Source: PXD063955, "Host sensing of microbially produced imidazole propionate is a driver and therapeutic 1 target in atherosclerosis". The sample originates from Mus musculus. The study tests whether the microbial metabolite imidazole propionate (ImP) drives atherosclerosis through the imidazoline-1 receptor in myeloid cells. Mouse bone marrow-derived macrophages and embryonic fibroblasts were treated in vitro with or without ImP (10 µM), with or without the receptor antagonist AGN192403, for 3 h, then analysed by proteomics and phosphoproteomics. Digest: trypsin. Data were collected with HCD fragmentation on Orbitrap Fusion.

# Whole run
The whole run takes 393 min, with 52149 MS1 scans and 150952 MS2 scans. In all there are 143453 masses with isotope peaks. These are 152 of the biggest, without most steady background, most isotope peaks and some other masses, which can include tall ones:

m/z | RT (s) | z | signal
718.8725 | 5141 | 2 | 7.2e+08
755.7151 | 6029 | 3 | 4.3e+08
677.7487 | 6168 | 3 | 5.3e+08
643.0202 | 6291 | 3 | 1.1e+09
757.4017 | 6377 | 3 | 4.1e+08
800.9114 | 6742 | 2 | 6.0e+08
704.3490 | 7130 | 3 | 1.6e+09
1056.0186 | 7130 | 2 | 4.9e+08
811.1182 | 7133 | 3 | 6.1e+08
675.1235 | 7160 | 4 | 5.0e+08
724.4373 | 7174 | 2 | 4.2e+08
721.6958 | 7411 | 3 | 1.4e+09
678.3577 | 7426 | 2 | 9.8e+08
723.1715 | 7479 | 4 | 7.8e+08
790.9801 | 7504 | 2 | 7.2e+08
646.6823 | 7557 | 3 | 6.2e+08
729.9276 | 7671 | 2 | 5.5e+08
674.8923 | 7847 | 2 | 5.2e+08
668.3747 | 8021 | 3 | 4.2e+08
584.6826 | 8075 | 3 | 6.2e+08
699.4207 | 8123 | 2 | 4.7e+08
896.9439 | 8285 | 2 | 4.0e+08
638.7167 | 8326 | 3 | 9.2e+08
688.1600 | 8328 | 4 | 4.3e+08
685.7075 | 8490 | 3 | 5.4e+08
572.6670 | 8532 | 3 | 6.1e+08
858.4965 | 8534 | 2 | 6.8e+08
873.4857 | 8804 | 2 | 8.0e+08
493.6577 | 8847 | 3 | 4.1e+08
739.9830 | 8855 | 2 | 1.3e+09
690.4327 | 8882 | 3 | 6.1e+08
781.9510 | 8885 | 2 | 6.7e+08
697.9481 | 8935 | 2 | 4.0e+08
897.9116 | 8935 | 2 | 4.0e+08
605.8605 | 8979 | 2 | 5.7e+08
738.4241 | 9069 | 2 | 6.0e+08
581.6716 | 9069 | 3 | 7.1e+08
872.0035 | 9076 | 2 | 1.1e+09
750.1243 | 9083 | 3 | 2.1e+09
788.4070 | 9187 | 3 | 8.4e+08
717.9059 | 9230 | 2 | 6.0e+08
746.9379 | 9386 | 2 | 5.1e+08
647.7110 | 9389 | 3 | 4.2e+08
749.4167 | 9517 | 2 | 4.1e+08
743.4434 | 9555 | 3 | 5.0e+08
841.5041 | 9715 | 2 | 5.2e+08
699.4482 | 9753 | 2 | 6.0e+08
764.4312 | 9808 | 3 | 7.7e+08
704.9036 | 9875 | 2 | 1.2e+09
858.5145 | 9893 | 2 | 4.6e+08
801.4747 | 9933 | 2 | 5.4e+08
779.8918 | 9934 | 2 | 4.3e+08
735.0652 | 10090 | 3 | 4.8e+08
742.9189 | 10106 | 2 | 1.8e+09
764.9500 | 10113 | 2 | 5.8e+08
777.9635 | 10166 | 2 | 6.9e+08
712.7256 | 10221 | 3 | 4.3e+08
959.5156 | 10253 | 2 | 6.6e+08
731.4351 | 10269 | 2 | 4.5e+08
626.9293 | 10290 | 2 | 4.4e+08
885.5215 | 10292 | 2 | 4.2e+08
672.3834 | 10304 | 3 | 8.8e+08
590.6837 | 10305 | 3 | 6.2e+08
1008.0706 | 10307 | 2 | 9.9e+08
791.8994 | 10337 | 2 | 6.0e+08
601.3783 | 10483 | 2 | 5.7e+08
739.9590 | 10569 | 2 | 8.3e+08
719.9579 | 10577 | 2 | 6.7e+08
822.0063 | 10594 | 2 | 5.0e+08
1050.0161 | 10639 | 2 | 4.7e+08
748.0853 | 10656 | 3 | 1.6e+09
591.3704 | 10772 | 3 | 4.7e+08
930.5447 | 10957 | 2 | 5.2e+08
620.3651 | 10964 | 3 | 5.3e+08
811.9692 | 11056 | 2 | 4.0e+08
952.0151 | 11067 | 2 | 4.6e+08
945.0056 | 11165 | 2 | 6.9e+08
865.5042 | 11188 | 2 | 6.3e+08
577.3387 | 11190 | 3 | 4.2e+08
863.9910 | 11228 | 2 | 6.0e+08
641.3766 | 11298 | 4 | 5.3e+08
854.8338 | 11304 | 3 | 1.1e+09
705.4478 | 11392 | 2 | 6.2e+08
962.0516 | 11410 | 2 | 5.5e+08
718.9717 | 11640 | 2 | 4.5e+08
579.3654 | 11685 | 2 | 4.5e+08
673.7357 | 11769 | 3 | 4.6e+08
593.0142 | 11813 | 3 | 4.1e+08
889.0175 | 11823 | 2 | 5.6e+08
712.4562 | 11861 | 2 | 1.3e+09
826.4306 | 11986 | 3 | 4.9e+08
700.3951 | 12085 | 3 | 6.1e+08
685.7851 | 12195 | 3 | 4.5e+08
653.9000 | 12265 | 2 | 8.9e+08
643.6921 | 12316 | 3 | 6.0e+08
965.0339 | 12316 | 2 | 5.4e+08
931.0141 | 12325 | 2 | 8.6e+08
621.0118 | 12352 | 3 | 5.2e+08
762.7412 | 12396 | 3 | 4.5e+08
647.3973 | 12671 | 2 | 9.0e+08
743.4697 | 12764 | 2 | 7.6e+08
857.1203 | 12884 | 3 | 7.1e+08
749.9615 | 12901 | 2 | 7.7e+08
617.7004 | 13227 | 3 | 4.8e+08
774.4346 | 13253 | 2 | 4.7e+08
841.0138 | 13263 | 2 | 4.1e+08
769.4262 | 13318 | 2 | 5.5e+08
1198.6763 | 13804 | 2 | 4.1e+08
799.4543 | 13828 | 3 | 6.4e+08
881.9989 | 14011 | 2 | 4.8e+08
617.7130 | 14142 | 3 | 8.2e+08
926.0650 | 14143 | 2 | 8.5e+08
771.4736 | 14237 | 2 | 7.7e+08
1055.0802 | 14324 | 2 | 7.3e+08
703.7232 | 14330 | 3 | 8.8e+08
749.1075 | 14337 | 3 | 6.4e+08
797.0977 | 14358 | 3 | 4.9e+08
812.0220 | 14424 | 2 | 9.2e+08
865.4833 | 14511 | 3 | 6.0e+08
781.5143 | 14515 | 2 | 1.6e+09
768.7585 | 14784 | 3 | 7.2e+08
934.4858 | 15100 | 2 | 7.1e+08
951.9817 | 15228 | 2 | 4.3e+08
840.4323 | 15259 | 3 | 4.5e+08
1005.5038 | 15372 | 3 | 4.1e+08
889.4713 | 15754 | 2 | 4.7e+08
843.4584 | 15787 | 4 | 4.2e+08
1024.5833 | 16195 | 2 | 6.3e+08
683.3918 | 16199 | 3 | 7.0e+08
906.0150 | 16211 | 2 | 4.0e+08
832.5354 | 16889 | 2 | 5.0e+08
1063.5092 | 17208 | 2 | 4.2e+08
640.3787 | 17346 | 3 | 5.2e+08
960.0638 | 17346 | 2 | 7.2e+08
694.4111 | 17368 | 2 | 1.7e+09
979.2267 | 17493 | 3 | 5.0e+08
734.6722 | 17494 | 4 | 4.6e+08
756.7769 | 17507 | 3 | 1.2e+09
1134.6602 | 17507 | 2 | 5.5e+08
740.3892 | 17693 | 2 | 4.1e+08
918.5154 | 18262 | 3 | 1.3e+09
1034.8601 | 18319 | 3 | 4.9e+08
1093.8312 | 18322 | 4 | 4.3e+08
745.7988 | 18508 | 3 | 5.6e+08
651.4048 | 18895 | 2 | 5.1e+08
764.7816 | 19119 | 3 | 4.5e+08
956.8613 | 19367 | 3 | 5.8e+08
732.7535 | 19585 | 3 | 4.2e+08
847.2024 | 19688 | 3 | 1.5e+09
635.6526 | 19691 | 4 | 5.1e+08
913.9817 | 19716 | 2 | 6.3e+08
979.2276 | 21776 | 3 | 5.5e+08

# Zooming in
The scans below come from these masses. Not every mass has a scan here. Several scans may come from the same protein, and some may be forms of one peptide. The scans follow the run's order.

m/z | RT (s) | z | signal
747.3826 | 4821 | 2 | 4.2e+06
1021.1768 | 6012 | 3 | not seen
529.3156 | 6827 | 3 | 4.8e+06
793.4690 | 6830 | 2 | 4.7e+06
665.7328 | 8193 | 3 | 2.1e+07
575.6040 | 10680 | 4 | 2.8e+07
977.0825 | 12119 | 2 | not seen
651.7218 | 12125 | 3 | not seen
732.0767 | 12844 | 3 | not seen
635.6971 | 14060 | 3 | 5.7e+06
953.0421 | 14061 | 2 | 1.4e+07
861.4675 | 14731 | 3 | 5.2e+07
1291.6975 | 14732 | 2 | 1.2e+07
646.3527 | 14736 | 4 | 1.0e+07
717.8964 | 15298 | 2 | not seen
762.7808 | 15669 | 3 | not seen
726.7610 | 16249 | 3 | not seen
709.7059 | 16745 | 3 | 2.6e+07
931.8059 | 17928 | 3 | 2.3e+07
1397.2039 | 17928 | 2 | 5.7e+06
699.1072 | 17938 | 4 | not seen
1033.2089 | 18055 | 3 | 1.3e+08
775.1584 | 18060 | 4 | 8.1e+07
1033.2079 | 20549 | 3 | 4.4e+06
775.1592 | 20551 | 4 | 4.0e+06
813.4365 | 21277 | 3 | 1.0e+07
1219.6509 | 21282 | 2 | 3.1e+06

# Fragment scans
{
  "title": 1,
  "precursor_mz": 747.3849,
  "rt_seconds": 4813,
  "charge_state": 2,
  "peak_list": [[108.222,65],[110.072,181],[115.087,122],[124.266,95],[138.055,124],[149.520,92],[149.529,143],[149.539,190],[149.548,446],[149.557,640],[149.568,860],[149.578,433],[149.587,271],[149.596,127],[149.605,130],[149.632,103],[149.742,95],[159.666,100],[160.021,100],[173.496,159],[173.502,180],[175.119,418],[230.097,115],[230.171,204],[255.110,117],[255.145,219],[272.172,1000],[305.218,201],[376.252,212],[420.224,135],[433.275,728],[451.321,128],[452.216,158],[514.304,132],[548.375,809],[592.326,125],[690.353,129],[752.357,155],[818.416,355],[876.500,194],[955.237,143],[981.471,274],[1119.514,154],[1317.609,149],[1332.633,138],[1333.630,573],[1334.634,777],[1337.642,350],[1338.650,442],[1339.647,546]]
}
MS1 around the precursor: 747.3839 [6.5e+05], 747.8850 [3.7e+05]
Fragment matches:
175.119 → y1
272.172 → y2
514.304 → y4
376.252 → b1
592.326 → b3
752.357 → b4
255.145 → y2-NH3
Peptide call: [TMTpro]-ASEC[Carbamidomethyl]VEIEPR
Confidence: high
Lower-ranked matches: n/a

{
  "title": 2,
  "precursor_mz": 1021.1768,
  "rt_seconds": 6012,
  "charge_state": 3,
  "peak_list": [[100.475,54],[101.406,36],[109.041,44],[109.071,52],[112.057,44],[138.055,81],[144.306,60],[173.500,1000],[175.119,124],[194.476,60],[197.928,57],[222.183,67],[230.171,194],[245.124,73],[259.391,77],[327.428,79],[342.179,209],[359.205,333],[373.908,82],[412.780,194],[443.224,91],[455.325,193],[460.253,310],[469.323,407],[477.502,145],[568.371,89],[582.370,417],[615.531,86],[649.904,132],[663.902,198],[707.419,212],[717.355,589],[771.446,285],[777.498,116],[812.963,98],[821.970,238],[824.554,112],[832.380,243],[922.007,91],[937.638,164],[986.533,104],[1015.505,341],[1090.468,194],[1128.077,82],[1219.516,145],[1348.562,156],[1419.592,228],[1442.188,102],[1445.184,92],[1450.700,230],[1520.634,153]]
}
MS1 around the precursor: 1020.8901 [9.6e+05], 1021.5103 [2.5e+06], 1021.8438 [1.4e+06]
Fragment matches:
175.119 → y1
359.205 → y3
460.253 → y4
717.355 → y6
832.380 → y7
1090.468 → y9
1219.516 → y10
1348.562 → y11
1419.592 → y12
1520.634 → y13
824.554 → b2
412.780 → b2 2+
937.638 → b3
469.323 → b3 2+
582.370 → b5 2+
663.902 → b6 2+
707.419 → b7 2+
771.446 → b8 2+
821.970 → b9 2+
922.007 → b11 2+
986.533 → b12 2+
245.124 → y2-NH3
342.179 → y3-NH3
443.224 → y4-NH3
812.963 → b9-H2O 2+
1015.505 → precursor-NH3 3+
Peptide call: [TMTpro]-SK[TMTpro]LPEYSQTAEEEEDQETPSR
Confidence: high
Lower-ranked matches: n/a

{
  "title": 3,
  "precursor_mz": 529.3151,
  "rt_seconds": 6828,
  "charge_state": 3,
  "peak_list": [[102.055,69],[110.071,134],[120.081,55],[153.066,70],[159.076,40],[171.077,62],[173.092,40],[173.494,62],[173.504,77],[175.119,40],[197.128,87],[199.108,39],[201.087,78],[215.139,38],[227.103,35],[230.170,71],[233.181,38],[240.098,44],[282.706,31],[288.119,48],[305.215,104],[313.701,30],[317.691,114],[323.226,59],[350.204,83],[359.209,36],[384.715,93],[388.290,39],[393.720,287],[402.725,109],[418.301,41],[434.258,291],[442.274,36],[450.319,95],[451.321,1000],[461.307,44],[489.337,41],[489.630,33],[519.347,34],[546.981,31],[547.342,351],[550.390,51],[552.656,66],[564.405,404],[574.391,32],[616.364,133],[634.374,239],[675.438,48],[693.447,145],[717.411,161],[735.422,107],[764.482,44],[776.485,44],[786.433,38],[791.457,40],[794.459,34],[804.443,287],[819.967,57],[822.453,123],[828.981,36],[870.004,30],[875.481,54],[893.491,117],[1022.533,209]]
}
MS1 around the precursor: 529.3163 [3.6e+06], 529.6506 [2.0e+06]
Fragment matches:
451.321 → y1
564.405 → y2
282.706 → y2 2+
693.447 → y3
764.482 → y4
434.258 → b1
547.342 → b2
634.374 → b3
735.422 → b4
822.453 → b5
893.491 → b6
1022.533 → b7
675.438 → y3-H2O
616.364 → b3-H2O
717.411 → b4-H2O
804.443 → b5-H2O
875.481 → b6-H2O
519.347 → a2
794.459 → a5
159.076 → int(SA)
173.092 → int(AE-CO)
201.087 → int(AE)
288.119 → int(SAE)
102.055 → imm(E)
305.215 → tag ion
Peptide call: [TMTpro]-ELSTSAEIK[TMTpro]
Confidence: high
Lower-ranked matches: n/a

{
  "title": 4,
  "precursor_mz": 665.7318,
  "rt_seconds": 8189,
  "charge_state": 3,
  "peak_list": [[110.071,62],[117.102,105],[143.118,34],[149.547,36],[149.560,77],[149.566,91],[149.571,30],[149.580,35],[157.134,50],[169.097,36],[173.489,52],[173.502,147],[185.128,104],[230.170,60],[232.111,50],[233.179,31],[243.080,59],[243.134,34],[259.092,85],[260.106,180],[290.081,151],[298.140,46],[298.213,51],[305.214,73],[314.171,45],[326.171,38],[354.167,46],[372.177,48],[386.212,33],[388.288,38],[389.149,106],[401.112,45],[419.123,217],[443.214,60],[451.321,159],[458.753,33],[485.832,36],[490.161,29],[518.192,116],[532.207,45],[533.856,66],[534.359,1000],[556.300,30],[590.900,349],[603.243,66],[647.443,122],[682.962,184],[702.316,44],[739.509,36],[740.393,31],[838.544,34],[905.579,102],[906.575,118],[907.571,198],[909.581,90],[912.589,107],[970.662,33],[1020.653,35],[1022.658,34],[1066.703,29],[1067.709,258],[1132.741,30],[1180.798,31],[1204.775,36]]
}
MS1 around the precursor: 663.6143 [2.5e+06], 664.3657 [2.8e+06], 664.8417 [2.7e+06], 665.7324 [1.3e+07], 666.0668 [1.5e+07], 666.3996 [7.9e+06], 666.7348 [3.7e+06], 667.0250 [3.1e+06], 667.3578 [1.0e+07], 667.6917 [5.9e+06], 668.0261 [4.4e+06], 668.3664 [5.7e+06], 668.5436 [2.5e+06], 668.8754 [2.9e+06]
Fragment matches:
451.321 → y1
970.662 → y3
485.832 → y3 2+
1067.709 → y4
534.359 → y4 2+
1180.798 → y5
590.900 → y5 2+
647.443 → y6 2+
682.962 → y7 2+
739.509 → y8 2+
260.106 → b2
389.149 → b3
518.192 → b4
702.316 → b6
232.111 → a2
157.134 → int(IA-CO)
185.128 → int(IA)
243.134 → int(EI)
259.092 → int(EE)
290.081 → int(C[Carbamidomethyl]E)
298.213 → int(IAI)
314.171 → int(EIA)
354.167 → int(EEI-H2O)
372.177 → int(EEI)
401.112 → int(C[Carbamidomethyl]EE-H2O)
419.123 → int(C[Carbamidomethyl]EE)
443.214 → int(EEIA)
532.207 → int(C[Carbamidomethyl]EEI)
305.214 → tag ion
Peptide call: VC[Carbamidomethyl]EEIAIIPSK[TMTpro]K[TMTpro]
Confidence: high
Lower-ranked matches: n/a

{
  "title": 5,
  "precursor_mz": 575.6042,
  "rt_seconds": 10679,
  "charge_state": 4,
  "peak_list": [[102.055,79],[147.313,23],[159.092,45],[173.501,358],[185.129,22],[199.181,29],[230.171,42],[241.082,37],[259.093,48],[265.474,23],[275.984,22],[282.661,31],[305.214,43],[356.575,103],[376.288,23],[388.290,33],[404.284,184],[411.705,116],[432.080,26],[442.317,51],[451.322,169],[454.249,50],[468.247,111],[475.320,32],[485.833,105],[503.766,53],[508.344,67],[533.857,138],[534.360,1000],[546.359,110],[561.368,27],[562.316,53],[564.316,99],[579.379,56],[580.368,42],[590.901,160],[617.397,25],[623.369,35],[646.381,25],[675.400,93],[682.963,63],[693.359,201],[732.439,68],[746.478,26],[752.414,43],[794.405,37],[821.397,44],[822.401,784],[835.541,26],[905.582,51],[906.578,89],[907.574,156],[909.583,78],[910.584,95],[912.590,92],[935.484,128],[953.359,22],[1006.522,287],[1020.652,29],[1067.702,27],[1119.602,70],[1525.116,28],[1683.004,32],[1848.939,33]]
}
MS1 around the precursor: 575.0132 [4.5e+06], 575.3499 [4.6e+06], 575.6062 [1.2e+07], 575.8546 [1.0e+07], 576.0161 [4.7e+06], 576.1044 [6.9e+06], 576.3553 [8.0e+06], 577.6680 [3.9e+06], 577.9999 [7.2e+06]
Against scan 4, this peptide measures about 304.21 Da heavier. The peaks in common include scan 4's y1, y3 2+, y4, y4 2+, y5 2+ and y7 2+. Moved by the same mass: that scan's b2 to 564.316, b3 to 693.359, b4 to 822.401, b6 to 1006.522.
Fragment matches:
451.322 → y1
442.317 → y2 2+
485.833 → y3 2+
1067.702 → y4
534.360 → y4 2+
356.575 → y4 3+
590.901 → y5 2+
682.963 → y7 2+
404.284 → b1
564.316 → b2
693.359 → b3
822.401 → b4
935.484 → b5
1006.522 → b6
1119.602 → b7
376.288 → a1
794.405 → a4
185.129 → int(IA)
241.082 → int(EE-H2O)
259.093 → int(EE)
617.397 → int(PSK[TMTpro])
102.055 → imm(E)
305.214 → tag ion
Peptide call: [TMTpro]-VC[Carbamidomethyl]EEIAIIPSK[TMTpro]K[TMTpro]
Confidence: high
Lower-ranked matches: n/a

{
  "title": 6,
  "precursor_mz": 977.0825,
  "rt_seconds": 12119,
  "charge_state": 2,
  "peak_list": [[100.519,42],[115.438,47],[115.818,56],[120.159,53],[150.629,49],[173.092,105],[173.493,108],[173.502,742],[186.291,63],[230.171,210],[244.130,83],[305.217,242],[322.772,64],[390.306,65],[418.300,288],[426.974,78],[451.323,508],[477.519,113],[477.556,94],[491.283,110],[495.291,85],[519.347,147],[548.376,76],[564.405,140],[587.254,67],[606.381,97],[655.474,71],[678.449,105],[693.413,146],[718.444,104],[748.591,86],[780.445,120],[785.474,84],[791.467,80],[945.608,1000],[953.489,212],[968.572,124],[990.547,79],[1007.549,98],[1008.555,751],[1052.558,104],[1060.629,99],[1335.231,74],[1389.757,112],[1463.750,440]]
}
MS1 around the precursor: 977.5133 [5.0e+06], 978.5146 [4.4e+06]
Fragment matches:
451.323 → y1
564.405 → y2
678.449 → y3
945.608 → y6
1060.629 → y7
418.300 → b1
519.347 → b2
606.381 → b3
693.413 → b4
780.445 → b5
1008.555 → b7
1389.757 → b11
990.547 → b7-H2O
390.306 → a1
968.572 → precursor-NH3 2+
495.291 → int(PGLNI)
305.217 → tag ion
Peptide call: [TMTpro]-LTSSSIDPGLNIK[TMTpro]
Confidence: high
Lower-ranked matches: n/a

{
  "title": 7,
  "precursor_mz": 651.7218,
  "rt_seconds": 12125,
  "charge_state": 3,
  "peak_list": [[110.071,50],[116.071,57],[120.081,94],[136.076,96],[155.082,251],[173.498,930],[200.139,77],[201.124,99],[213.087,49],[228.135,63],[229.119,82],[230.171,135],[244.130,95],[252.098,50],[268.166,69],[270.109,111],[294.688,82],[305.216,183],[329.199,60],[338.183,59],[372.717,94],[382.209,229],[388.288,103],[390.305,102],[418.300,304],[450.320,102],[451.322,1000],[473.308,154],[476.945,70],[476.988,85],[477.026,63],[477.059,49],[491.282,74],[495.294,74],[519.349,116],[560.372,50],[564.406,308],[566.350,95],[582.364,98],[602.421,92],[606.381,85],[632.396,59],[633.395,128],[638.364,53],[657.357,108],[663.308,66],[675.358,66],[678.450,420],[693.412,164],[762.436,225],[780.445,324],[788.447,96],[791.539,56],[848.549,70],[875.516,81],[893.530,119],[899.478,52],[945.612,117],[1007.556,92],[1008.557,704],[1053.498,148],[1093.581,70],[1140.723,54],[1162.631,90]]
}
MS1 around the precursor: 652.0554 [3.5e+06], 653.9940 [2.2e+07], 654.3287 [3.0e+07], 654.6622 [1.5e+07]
The same neutral mass as scan 6, at another charge and at about the same time. Shared peaks include that scan's b3, b4, b5, b7, y1, y2, y3 and y6.
Fragment matches:
451.322 → y1
564.406 → y2
678.450 → y3
791.539 → y4
848.549 → y5
945.612 → y6
473.308 → y6 2+
418.300 → b1
519.349 → b2
606.381 → b3
693.412 → b4
780.445 → b5
893.530 → b6
1008.557 → b7
1162.631 → b9
762.436 → b5-H2O
875.516 → b6-H2O
390.305 → a1
155.082 → int(PG)
200.139 → int(LN-CO)
201.124 → int(SI)
213.087 → int(DP)
228.135 → int(LN)
229.119 → int(ID)
268.166 → int(PGL)
270.109 → int(DPG)
382.209 → int(PGLN)
495.294 → int(PGLNI)
305.216 → tag ion
Peptide call: [TMTpro]-LTSSSIDPGLNIK[TMTpro]
Confidence: high
Lower-ranked matches: n/a

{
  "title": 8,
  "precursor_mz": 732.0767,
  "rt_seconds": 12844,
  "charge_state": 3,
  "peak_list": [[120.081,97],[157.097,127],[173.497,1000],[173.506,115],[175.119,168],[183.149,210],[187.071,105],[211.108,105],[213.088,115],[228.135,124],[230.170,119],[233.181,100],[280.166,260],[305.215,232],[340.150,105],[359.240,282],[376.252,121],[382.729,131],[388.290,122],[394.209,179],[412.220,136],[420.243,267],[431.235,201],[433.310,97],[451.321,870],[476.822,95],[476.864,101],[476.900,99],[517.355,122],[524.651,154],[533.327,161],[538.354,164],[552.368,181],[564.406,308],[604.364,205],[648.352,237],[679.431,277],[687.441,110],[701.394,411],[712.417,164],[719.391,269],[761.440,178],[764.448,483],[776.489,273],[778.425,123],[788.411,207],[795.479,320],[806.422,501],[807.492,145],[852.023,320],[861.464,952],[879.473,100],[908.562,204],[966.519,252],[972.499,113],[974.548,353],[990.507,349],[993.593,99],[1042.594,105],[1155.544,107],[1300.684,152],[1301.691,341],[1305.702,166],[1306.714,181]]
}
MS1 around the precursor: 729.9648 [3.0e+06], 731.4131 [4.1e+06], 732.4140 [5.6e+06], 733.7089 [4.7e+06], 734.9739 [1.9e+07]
Fragment matches:
451.321 → y1
552.368 → y2
764.448 → y4
382.729 → y4 2+
879.473 → y5
376.252 → b1
604.364 → b3
861.464 → b5
974.548 → b6
433.310 → y1-H2O
431.235 → y5-H2O 2+
305.215 → tag ion
Peptide call: [TMTpro]-ALDQEIIEVDPDTK[TMTpro]
Confidence: high
Lower-ranked matches: n/a
Further peaks fit a co-eluting peptide: [TMTpro]-DIDASPSPLSVQDLK[TMTpro] (3+, m/z 731.75): b2 533.327, y2 564.406, b3 648.352, y3 679.431, b4 719.391, b5 806.422, y4 807.492, b7 990.507, y6 993.593

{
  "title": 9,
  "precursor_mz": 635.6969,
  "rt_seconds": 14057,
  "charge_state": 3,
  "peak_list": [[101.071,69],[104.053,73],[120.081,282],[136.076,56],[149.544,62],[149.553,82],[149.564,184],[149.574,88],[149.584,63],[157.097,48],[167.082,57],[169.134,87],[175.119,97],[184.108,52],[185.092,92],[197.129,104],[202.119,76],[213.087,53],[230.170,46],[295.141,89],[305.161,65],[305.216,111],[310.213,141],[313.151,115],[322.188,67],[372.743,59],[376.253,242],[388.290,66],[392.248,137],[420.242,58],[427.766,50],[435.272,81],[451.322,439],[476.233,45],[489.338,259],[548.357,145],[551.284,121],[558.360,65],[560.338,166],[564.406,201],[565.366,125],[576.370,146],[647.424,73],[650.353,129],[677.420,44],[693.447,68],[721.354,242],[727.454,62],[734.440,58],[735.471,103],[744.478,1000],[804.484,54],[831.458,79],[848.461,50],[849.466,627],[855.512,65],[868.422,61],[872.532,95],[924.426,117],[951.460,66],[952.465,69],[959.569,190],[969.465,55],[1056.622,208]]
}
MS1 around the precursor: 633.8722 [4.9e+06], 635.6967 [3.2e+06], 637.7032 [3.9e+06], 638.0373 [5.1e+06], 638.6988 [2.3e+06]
Fragment matches:
175.119 → y1
322.188 → y2
435.272 → y3
548.357 → y4
647.424 → y5
744.478 → y6
372.743 → y6 2+
872.532 → y7
959.569 → y8
1056.622 → y9
376.253 → b1
489.338 → b2
576.370 → b3
677.420 → b4
734.440 → b5
849.466 → b6
305.161 → y2-NH3
727.454 → y6-NH3
855.512 → y7-NH3
558.360 → b3-H2O
831.458 → b6-H2O
157.097 → int(PS-CO)
167.082 → int(PS-H2O)
169.134 → int(PV-CO)
185.092 → int(PS)
197.129 → int(PV)
213.087 → int(DP)
295.141 → int(PSQ-H2O)
310.213 → int(PVL)
313.151 → int(PSQ)
101.071 → imm(Q)
120.081 → imm(F)
305.216 → tag ion
Peptide call: [TMTpro]-ALSTGDPSQPVLLFR
Confidence: high
Lower-ranked matches: n/a

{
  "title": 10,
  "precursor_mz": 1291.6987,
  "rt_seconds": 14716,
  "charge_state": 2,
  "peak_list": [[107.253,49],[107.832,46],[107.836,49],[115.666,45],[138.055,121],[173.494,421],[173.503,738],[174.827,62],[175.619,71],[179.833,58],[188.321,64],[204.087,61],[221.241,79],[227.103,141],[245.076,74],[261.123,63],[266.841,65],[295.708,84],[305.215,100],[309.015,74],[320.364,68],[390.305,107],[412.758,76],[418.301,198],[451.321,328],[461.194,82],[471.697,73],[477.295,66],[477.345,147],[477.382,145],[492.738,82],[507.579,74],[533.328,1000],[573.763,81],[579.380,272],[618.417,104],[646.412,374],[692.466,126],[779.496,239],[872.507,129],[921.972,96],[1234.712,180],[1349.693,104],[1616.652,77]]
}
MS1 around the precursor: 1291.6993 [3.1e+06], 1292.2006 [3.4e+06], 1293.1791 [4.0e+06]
Fragment matches:
451.321 → y1
579.380 → y2
692.466 → y3
779.496 → y4
418.301 → b1
533.328 → b2
646.412 → b3
872.507 → b5
1349.693 → b9
390.305 → a1
618.417 → a3
227.103 → int(PE)
245.076 → int(DE)
305.215 → tag ion
Peptide call: [TMTpro]-IDLPEYQGEPDEISIQK[TMTpro]
Confidence: high
Lower-ranked matches: n/a

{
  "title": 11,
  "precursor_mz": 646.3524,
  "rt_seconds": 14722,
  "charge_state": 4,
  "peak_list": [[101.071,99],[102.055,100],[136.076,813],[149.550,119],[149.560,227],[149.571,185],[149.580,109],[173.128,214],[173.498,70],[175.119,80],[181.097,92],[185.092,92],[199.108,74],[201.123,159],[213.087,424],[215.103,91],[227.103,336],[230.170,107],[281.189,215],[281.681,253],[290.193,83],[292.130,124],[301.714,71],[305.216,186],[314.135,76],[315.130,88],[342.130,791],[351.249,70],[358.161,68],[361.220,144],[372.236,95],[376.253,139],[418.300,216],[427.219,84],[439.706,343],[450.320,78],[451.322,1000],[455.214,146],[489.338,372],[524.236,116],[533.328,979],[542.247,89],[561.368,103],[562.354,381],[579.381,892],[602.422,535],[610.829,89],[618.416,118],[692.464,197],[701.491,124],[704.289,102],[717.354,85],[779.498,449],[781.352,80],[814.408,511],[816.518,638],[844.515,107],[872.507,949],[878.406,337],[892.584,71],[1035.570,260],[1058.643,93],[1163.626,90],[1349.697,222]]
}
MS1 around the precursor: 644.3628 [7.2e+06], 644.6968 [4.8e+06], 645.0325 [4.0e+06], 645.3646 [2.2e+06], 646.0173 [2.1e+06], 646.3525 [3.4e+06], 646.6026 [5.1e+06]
The same neutral mass as scan 10, in a different charge state and at about the same time. Recurring here: scan 10's b1, b2, b5, b9, y1, y2, y3 and y4.
Fragment matches:
451.322 → y1
579.381 → y2
290.193 → y2 2+
692.464 → y3
779.498 → y4
892.584 → y5
418.300 → b1
533.328 → b2
872.507 → b5
1035.570 → b6
1163.626 → b7
1349.697 → b9
561.368 → y2-H2O
562.354 → y2-NH3
281.681 → y2-NH3 2+
618.416 → a3
844.515 → a5
173.128 → int(IS-CO)
185.092 → int(PD-CO)
199.108 → int(PE-CO)
201.123 → int(IS)
213.087 → int(PD)
227.103 → int(PE)
292.130 → int(YQ)
315.130 → int(QGE)
342.130 → int(EPD)
358.161 → int(DEI)
455.214 → int(DLPE)
542.247 → int(PDEIS)
704.289 → int(PEYQGE)
101.071 → imm(Q)
102.055 → imm(E)
136.076 → imm(Y)
305.216 → tag ion
Peptide call: [TMTpro]-IDLPEYQGEPDEISIQK[TMTpro]
Confidence: high
Lower-ranked matches: n/a
Further peaks fit a co-eluting peptide: [TMTpro]-AILVDLEPGTM[Oxidation]DSVR (3+, m/z 646.02): y1 175.119, y3 361.220, b2 489.338, b3 602.422, b4 701.491, y7 781.352, b5 816.518, y8 878.406, b7 1058.643

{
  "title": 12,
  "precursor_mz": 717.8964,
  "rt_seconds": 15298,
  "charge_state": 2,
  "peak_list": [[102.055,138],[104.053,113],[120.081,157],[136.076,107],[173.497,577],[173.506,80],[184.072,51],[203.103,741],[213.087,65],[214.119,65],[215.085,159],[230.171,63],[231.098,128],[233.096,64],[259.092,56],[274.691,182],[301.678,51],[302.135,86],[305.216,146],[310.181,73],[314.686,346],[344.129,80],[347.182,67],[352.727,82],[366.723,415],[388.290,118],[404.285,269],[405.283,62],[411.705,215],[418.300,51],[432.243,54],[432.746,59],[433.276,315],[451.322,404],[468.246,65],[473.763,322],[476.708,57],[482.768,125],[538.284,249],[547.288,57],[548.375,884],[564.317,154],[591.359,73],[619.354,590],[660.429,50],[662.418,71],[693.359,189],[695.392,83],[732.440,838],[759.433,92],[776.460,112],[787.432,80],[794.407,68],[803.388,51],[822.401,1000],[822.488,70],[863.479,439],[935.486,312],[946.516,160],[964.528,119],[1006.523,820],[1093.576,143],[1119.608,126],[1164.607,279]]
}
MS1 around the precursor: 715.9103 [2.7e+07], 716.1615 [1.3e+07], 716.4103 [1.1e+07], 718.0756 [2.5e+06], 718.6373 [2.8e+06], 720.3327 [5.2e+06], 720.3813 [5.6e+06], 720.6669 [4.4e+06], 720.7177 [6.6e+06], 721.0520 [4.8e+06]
Compared with scan 5, the neutral mass is about 864.61 Da lighter. Recurring here: scan 5's b1, b2, b3, b4, b5, b6 and b7.
Fragment matches:
203.103 → y2
404.285 → b1
564.317 → b2
693.359 → b3
822.401 → b4
935.486 → b5
1006.523 → b6
1119.608 → b7
794.407 → a4
102.055 → imm(E)
305.216 → tag ion
Peptide call: [TMTpro]-VC[Carbamidomethyl]EEIAIIPS
Confidence: high
Lower-ranked matches: n/a

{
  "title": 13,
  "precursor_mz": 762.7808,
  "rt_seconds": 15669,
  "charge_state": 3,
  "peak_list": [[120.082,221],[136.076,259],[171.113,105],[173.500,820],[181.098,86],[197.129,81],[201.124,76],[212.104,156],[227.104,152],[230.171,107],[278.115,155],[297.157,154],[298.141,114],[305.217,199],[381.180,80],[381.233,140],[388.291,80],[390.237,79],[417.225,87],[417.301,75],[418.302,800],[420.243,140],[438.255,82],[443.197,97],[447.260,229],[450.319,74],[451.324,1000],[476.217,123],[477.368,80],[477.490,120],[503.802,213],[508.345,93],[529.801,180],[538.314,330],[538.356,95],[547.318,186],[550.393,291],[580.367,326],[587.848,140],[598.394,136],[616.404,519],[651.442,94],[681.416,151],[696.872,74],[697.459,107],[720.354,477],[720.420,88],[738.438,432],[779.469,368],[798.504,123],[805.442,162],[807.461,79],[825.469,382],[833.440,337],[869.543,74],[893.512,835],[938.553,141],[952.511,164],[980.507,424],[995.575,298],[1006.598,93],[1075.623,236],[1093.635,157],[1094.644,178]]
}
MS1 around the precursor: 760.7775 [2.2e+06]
Fragment matches:
451.324 → y1
580.367 → y2
681.416 → y3
738.438 → y4
825.469 → y5
938.553 → y6
995.575 → y7
1094.644 → y8
418.302 → b1
616.404 → b3
779.469 → b4
893.512 → b5
1006.598 → b6
1093.635 → b7
720.420 → y4-H2O
807.461 → y5-H2O
598.394 → b3-H2O
1075.623 → b7-H2O
171.113 → int(GL)
201.124 → int(IS)
278.115 → int(YN)
476.217 → int(PTYN)
136.076 → imm(Y)
305.217 → tag ion
Peptide call: [TMTpro]-IPTYNISVVGLSGTEK[TMTpro]
Confidence: high
Lower-ranked matches: n/a

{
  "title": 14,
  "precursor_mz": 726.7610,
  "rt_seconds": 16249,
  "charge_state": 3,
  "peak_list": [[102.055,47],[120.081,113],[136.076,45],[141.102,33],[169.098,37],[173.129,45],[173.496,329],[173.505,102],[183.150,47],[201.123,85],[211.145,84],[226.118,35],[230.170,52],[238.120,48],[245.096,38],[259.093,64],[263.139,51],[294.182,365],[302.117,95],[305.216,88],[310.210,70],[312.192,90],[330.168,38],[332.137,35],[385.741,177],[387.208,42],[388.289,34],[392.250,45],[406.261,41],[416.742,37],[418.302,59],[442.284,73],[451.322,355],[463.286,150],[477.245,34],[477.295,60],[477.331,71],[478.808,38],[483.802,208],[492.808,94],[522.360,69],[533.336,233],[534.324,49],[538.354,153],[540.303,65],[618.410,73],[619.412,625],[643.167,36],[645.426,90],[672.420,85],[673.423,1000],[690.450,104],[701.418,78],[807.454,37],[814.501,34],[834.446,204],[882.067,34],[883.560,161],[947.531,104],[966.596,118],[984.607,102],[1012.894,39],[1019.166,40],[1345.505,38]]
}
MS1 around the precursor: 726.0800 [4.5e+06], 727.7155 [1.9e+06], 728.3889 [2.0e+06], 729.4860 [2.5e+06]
Fragment matches:
451.322 → y1
522.360 → y2
619.412 → y3
310.210 → y3 2+
690.450 → y4
392.250 → b1
463.286 → b2
673.423 → b4
883.560 → b6
984.607 → b7
966.596 → b7-H2O
645.426 → a4
141.102 → int(AP-CO)
169.098 → int(AP)
173.129 → int(TV-CO)
183.150 → int(PL-CO)
201.123 → int(TV)
211.145 → int(PL)
259.093 → int(EE)
294.182 → int(PLT-H2O)
312.192 → int(PLT)
330.168 → int(TVE)
540.303 → int(PLTVE)
102.055 → imm(E)
120.081 → imm(F)
305.216 → tag ion
Peptide call: [TMTpro]-SAPLPLTVEEFAPAK[TMTpro]
Confidence: high
Lower-ranked matches: n/a

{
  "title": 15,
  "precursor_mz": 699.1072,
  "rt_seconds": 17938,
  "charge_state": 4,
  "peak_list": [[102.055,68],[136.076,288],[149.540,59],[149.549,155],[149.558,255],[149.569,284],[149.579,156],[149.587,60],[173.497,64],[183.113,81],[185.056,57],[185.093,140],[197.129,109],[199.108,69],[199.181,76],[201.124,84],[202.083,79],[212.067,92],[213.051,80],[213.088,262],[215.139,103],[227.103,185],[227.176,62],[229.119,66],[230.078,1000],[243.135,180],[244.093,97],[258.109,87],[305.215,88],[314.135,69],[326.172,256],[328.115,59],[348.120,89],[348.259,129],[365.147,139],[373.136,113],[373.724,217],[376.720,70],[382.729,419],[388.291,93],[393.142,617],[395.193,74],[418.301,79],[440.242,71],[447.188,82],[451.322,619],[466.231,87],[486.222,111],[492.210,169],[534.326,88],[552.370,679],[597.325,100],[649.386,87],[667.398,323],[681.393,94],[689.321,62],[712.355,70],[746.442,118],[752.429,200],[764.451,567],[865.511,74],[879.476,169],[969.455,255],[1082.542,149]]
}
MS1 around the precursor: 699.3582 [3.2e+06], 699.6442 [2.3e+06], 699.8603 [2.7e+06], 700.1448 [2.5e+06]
Against scan 8, the neutral mass is about 599.19 Da heavier. Recurring here: scan 8's y1, y2, y4, y4 2+ and y5.
Fragment matches:
451.322 → y1
552.370 → y2
667.398 → y3
764.451 → y4
382.729 → y4 2+
879.476 → y5
440.242 → y5 2+
230.078 → b2
393.142 → b3
492.210 → b4
649.386 → y3-H2O
746.442 → y4-H2O
373.724 → y4-H2O 2+
212.067 → b2-H2O
213.051 → b2-NH3
202.083 → a2
365.147 → a3
185.093 → int(DP-CO)
197.129 → int(VP)
199.108 → int(PE-CO)
199.181 → int(II-CO)
201.124 → int(EV-CO)
213.088 → int(DP)
215.139 → int(EI-CO)
227.103 → int(PE)
227.176 → int(II)
229.119 → int(EV)
243.135 → int(EI)
244.093 → int(DQ)
258.109 → int(QE)
314.135 → int(PDT)
326.172 → int(VPE)
328.115 → int(DPD)
373.136 → int(DQE)
486.222 → int(LDQE)
597.325 → int(PEVSAL)
102.055 → imm(E)
136.076 → imm(Y)
305.215 → tag ion
Peptide call: DNYVPEVSALDQEIIEVDPDTK[TMTpro]
Confidence: fairly high
Lower-ranked matches: n/a

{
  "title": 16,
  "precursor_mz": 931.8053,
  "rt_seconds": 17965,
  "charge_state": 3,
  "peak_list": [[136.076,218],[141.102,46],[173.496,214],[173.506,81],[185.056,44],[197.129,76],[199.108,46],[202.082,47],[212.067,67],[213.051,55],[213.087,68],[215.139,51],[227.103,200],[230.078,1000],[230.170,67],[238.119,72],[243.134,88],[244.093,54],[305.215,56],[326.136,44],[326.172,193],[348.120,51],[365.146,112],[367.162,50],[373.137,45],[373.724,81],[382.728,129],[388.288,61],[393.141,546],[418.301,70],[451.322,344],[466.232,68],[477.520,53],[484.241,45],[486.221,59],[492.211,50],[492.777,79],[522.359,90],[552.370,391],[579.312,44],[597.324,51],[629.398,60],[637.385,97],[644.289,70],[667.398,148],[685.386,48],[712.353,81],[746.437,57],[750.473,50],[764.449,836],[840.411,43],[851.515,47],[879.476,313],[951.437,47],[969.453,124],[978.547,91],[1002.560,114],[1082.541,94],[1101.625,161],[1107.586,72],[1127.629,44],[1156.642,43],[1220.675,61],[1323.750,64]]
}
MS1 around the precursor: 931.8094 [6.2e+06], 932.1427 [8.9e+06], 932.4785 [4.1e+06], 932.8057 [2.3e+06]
Same neutral mass as scan 15, in a different charge state and at about the same time. Shared peaks include that scan's b3, b4, y1, y2, y3, y4, y4 2+ and y5.
Fragment matches:
451.322 → y1
552.370 → y2
667.398 → y3
764.449 → y4
382.728 → y4 2+
879.476 → y5
978.547 → y6
1107.586 → y7
1220.675 → y8
230.078 → b2
393.141 → b3
492.211 → b4
746.437 → y4-H2O
373.724 → y4-H2O 2+
212.067 → b2-H2O
213.051 → b2-NH3
202.082 → a2
365.146 → a3
197.129 → int(VP)
199.108 → int(PE-CO)
213.087 → int(DP)
215.139 → int(EI-CO)
227.103 → int(PE)
243.134 → int(EI)
244.093 → int(DQ)
326.172 → int(VPE)
373.137 → int(DQE)
484.241 → int(PEVSA)
486.221 → int(LDQE)
597.324 → int(PEVSAL)
136.076 → imm(Y)
305.215 → tag ion
Peptide call: DNYVPEVSALDQEIIEVDPDTK[TMTpro]
Confidence: high
Lower-ranked matches: n/a

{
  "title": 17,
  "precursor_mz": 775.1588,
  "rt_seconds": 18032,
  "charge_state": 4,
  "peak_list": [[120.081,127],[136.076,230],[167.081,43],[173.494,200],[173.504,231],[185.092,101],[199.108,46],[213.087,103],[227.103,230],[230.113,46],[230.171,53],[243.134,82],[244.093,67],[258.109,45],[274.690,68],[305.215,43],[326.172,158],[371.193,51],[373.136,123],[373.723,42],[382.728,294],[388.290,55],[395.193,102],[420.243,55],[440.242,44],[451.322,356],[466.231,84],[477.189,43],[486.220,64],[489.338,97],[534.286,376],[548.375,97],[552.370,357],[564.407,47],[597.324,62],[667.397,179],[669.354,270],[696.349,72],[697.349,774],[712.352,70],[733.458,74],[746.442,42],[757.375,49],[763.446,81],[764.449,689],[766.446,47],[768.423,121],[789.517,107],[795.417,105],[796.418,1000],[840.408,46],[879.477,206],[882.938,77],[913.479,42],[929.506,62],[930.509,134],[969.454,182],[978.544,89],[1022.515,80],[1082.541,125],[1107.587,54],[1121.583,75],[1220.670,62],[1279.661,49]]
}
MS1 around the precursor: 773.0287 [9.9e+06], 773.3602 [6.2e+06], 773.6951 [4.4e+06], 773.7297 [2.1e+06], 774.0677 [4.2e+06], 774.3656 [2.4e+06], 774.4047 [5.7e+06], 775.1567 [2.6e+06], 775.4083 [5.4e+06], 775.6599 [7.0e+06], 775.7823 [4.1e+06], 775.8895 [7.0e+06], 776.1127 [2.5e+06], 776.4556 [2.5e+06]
Against scan 15, this peptide measures about 304.21 Da heavier. Shared peaks include scan 15's y1, y2, y3, y4, y4 2+, y5 and y5 2+. Moved by the same mass: that scan's b2 to 534.286, b3 to 697.349, b4 to 796.418.
Fragment matches:
451.322 → y1
552.370 → y2
667.397 → y3
764.449 → y4
382.728 → y4 2+
879.477 → y5
440.242 → y5 2+
978.544 → y6
1107.587 → y7
1220.670 → y8
420.243 → b1
534.286 → b2
697.349 → b3
796.418 → b4
1022.515 → b6
1121.583 → b7
1279.661 → b9
746.442 → y4-H2O
373.723 → y4-H2O 2+
669.354 → a3
768.423 → a4
185.092 → int(DP-CO)
199.108 → int(PE-CO)
213.087 → int(DP)
227.103 → int(PE)
230.113 → int(QE-CO)
243.134 → int(EI)
244.093 → int(DQ)
258.109 → int(QE)
326.172 → int(VPE)
371.193 → int(QEI)
373.136 → int(DQE)
486.220 → int(LDQE)
597.324 → int(PEVSAL)
136.076 → imm(Y)
305.215 → tag ion
Peptide call: [TMTpro]-DNYVPEVSALDQEIIEVDPDTK[TMTpro]
Confidence: high
Lower-ranked matches: n/a

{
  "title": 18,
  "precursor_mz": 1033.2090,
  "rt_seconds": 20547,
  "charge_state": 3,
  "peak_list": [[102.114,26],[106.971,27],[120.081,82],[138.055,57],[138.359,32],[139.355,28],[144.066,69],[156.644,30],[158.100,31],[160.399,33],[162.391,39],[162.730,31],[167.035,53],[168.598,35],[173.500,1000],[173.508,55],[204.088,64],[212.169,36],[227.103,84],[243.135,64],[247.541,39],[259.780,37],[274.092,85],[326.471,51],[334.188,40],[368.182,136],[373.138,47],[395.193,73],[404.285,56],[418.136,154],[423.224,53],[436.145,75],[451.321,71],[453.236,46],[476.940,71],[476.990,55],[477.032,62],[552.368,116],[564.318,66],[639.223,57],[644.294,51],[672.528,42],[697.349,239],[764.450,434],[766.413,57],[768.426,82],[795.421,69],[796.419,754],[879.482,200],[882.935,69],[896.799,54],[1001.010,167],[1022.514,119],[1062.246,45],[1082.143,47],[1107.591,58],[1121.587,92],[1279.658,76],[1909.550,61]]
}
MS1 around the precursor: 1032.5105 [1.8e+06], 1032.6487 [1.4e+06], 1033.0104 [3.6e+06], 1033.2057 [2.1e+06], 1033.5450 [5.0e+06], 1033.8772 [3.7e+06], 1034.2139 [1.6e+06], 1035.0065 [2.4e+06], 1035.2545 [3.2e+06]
The same neutral mass as scan 17, in a different charge state, but 42 min later. Recurring here: scan 17's b6, b7, b9, y1, y2, y4, y5 and y7.
Fragment matches:
451.321 → y1
552.368 → y2
764.450 → y4
879.482 → y5
1107.591 → y7
697.349 → b3
796.419 → b4
1022.514 → b6
1121.587 → b7
1279.658 → b9
768.426 → a4
373.138 → int(DQE)
Peptide call: [TMTpro]-DNYVPEVSALDQEIIEVDPDTK[TMTpro]
Confidence: fairly high
Lower-ranked matches: n/a

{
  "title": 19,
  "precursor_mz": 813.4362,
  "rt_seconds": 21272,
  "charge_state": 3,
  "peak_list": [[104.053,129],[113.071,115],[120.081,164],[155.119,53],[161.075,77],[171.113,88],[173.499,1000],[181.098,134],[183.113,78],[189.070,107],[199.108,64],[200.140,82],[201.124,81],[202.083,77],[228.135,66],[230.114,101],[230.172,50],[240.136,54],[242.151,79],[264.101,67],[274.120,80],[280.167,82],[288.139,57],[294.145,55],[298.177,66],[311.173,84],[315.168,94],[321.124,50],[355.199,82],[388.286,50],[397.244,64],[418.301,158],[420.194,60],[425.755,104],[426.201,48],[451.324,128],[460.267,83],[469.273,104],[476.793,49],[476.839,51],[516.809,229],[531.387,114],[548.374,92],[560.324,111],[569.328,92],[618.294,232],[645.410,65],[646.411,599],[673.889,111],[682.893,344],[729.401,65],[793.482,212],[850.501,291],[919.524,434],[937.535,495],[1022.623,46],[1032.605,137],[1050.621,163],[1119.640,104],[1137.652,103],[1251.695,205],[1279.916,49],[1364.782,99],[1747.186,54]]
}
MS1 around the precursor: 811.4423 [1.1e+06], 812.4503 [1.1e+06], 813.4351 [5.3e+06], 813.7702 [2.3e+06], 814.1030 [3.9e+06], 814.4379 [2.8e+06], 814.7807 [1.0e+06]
Fragment matches:
264.101 → y2
321.124 → y3
420.194 → y4
618.294 → y6
418.301 → b1
531.387 → b2
646.411 → b3
793.482 → b4
850.501 → b5
937.535 → b6
1050.621 → b7
1137.652 → b8
1251.695 → b9
1364.782 → b10
919.524 → b6-H2O
1032.605 → b7-H2O
1119.640 → b8-H2O
1022.623 → a7
161.075 → int(GM-CO)
171.113 → int(PT-CO)
181.098 → int(PT-H2O)
183.113 → int(SL-H2O)
189.070 → int(GM)
199.108 → int(PT)
200.140 → int(NL-CO)
201.124 → int(SL)
202.083 → int(SN)
228.135 → int(NL)
230.114 → int(TQ)
242.151 → int(LQ)
280.167 → int(PTV-H2O)
288.139 → int(VGM)
298.177 → int(PTV)
315.168 → int(LSN)
355.199 → int(PTVG)
104.053 → imm(M)
120.081 → imm(F)
Peptide call: [TMTpro]-LLDFGSLSNLQVTQPTVGMN
Confidence: high
Lower-ranked matches: n/a

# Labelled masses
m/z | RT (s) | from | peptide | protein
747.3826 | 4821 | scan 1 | [TMTpro]-ASEC[Carbamidomethyl]VEIEPR | Rad18
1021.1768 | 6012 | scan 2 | [TMTpro]-SK[TMTpro]LPEYSQTAEEEEDQETPSR | Acin1
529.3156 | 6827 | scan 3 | [TMTpro]-ELSTSAEIK[TMTpro] | Rad18
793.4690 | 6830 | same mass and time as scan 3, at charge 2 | [TMTpro]-ELSTSAEIK[TMTpro] | Rad18
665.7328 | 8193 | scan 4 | VC[Carbamidomethyl]EEIAIIPSK[TMTpro]K[TMTpro] | Rps17
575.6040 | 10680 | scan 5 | [TMTpro]-VC[Carbamidomethyl]EEIAIIPSK[TMTpro]K[TMTpro] | Rps17
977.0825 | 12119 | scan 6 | [TMTpro]-LTSSSIDPGLNIK[TMTpro] | Dnttip2
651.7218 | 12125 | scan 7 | [TMTpro]-LTSSSIDPGLNIK[TMTpro] | Dnttip2
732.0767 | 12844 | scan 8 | [TMTpro]-ALDQEIIEVDPDTK[TMTpro] | Rps17
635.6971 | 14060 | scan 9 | [TMTpro]-ALSTGDPSQPVLLFR | Itpa
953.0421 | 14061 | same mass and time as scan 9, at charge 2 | [TMTpro]-ALSTGDPSQPVLLFR | Itpa
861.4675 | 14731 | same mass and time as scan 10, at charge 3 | [TMTpro]-IDLPEYQGEPDEISIQK[TMTpro] | Itpa
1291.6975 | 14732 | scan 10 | [TMTpro]-IDLPEYQGEPDEISIQK[TMTpro] | Itpa
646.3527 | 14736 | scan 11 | [TMTpro]-IDLPEYQGEPDEISIQK[TMTpro] | Itpa
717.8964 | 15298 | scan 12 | [TMTpro]-VC[Carbamidomethyl]EEIAIIPS | Rps17
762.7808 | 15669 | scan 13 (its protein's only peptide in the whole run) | [TMTpro]-IPTYNISVVGLSGTEK[TMTpro] | Arhgap35 (rests on one peptide)
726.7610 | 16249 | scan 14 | [TMTpro]-SAPLPLTVEEFAPAK[TMTpro] | Acin1
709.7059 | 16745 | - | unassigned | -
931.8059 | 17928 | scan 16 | DNYVPEVSALDQEIIEVDPDTK[TMTpro] | Rps17
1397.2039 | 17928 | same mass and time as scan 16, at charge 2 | DNYVPEVSALDQEIIEVDPDTK[TMTpro] | Rps17
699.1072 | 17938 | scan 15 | DNYVPEVSALDQEIIEVDPDTK[TMTpro] | Rps17
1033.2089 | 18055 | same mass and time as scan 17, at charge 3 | [TMTpro]-DNYVPEVSALDQEIIEVDPDTK[TMTpro] | Rps17
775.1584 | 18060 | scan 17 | [TMTpro]-DNYVPEVSALDQEIIEVDPDTK[TMTpro] | Rps17
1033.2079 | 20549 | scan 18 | [TMTpro]-DNYVPEVSALDQEIIEVDPDTK[TMTpro] | Rps17
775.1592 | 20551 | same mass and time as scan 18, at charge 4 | [TMTpro]-DNYVPEVSALDQEIIEVDPDTK[TMTpro] | Rps17
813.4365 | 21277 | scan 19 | [TMTpro]-LLDFGSLSNLQVTQPTVGMN | Rps17
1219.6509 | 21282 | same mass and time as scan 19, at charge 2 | [TMTpro]-LLDFGSLSNLQVTQPTVGMN | Rps17

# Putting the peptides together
- Scans 1 and 3: 2 peptides of E3 ubiquitin-protein ligase RAD18 (Rad18, Q9QXK2). These scans cover residues 162-170 and 494-503 of its 509 residues.
- Scans 2 and 14: 2 peptides of Apoptotic chromatin condensation inducer in the nucleus (Acin1, Q9JIX8). These scans cover residues 236-256 and 526-540 of its 1338 residues.
- Scans 4, 5, 8, 12, 15, 16, 17, 18 and 19: 5 peptides of Small ribosomal subunit protein eS17 (Rps17, P63276). These scans cover residues 34-45, 82-103 and 108-127 of its 135 residues.
- Scans 9, 10 and 11: 2 peptides of Inosine triphosphate pyrophosphatase (Itpa, Q9D892). These scans cover residues 40-56 and 119-133 of its 198 residues.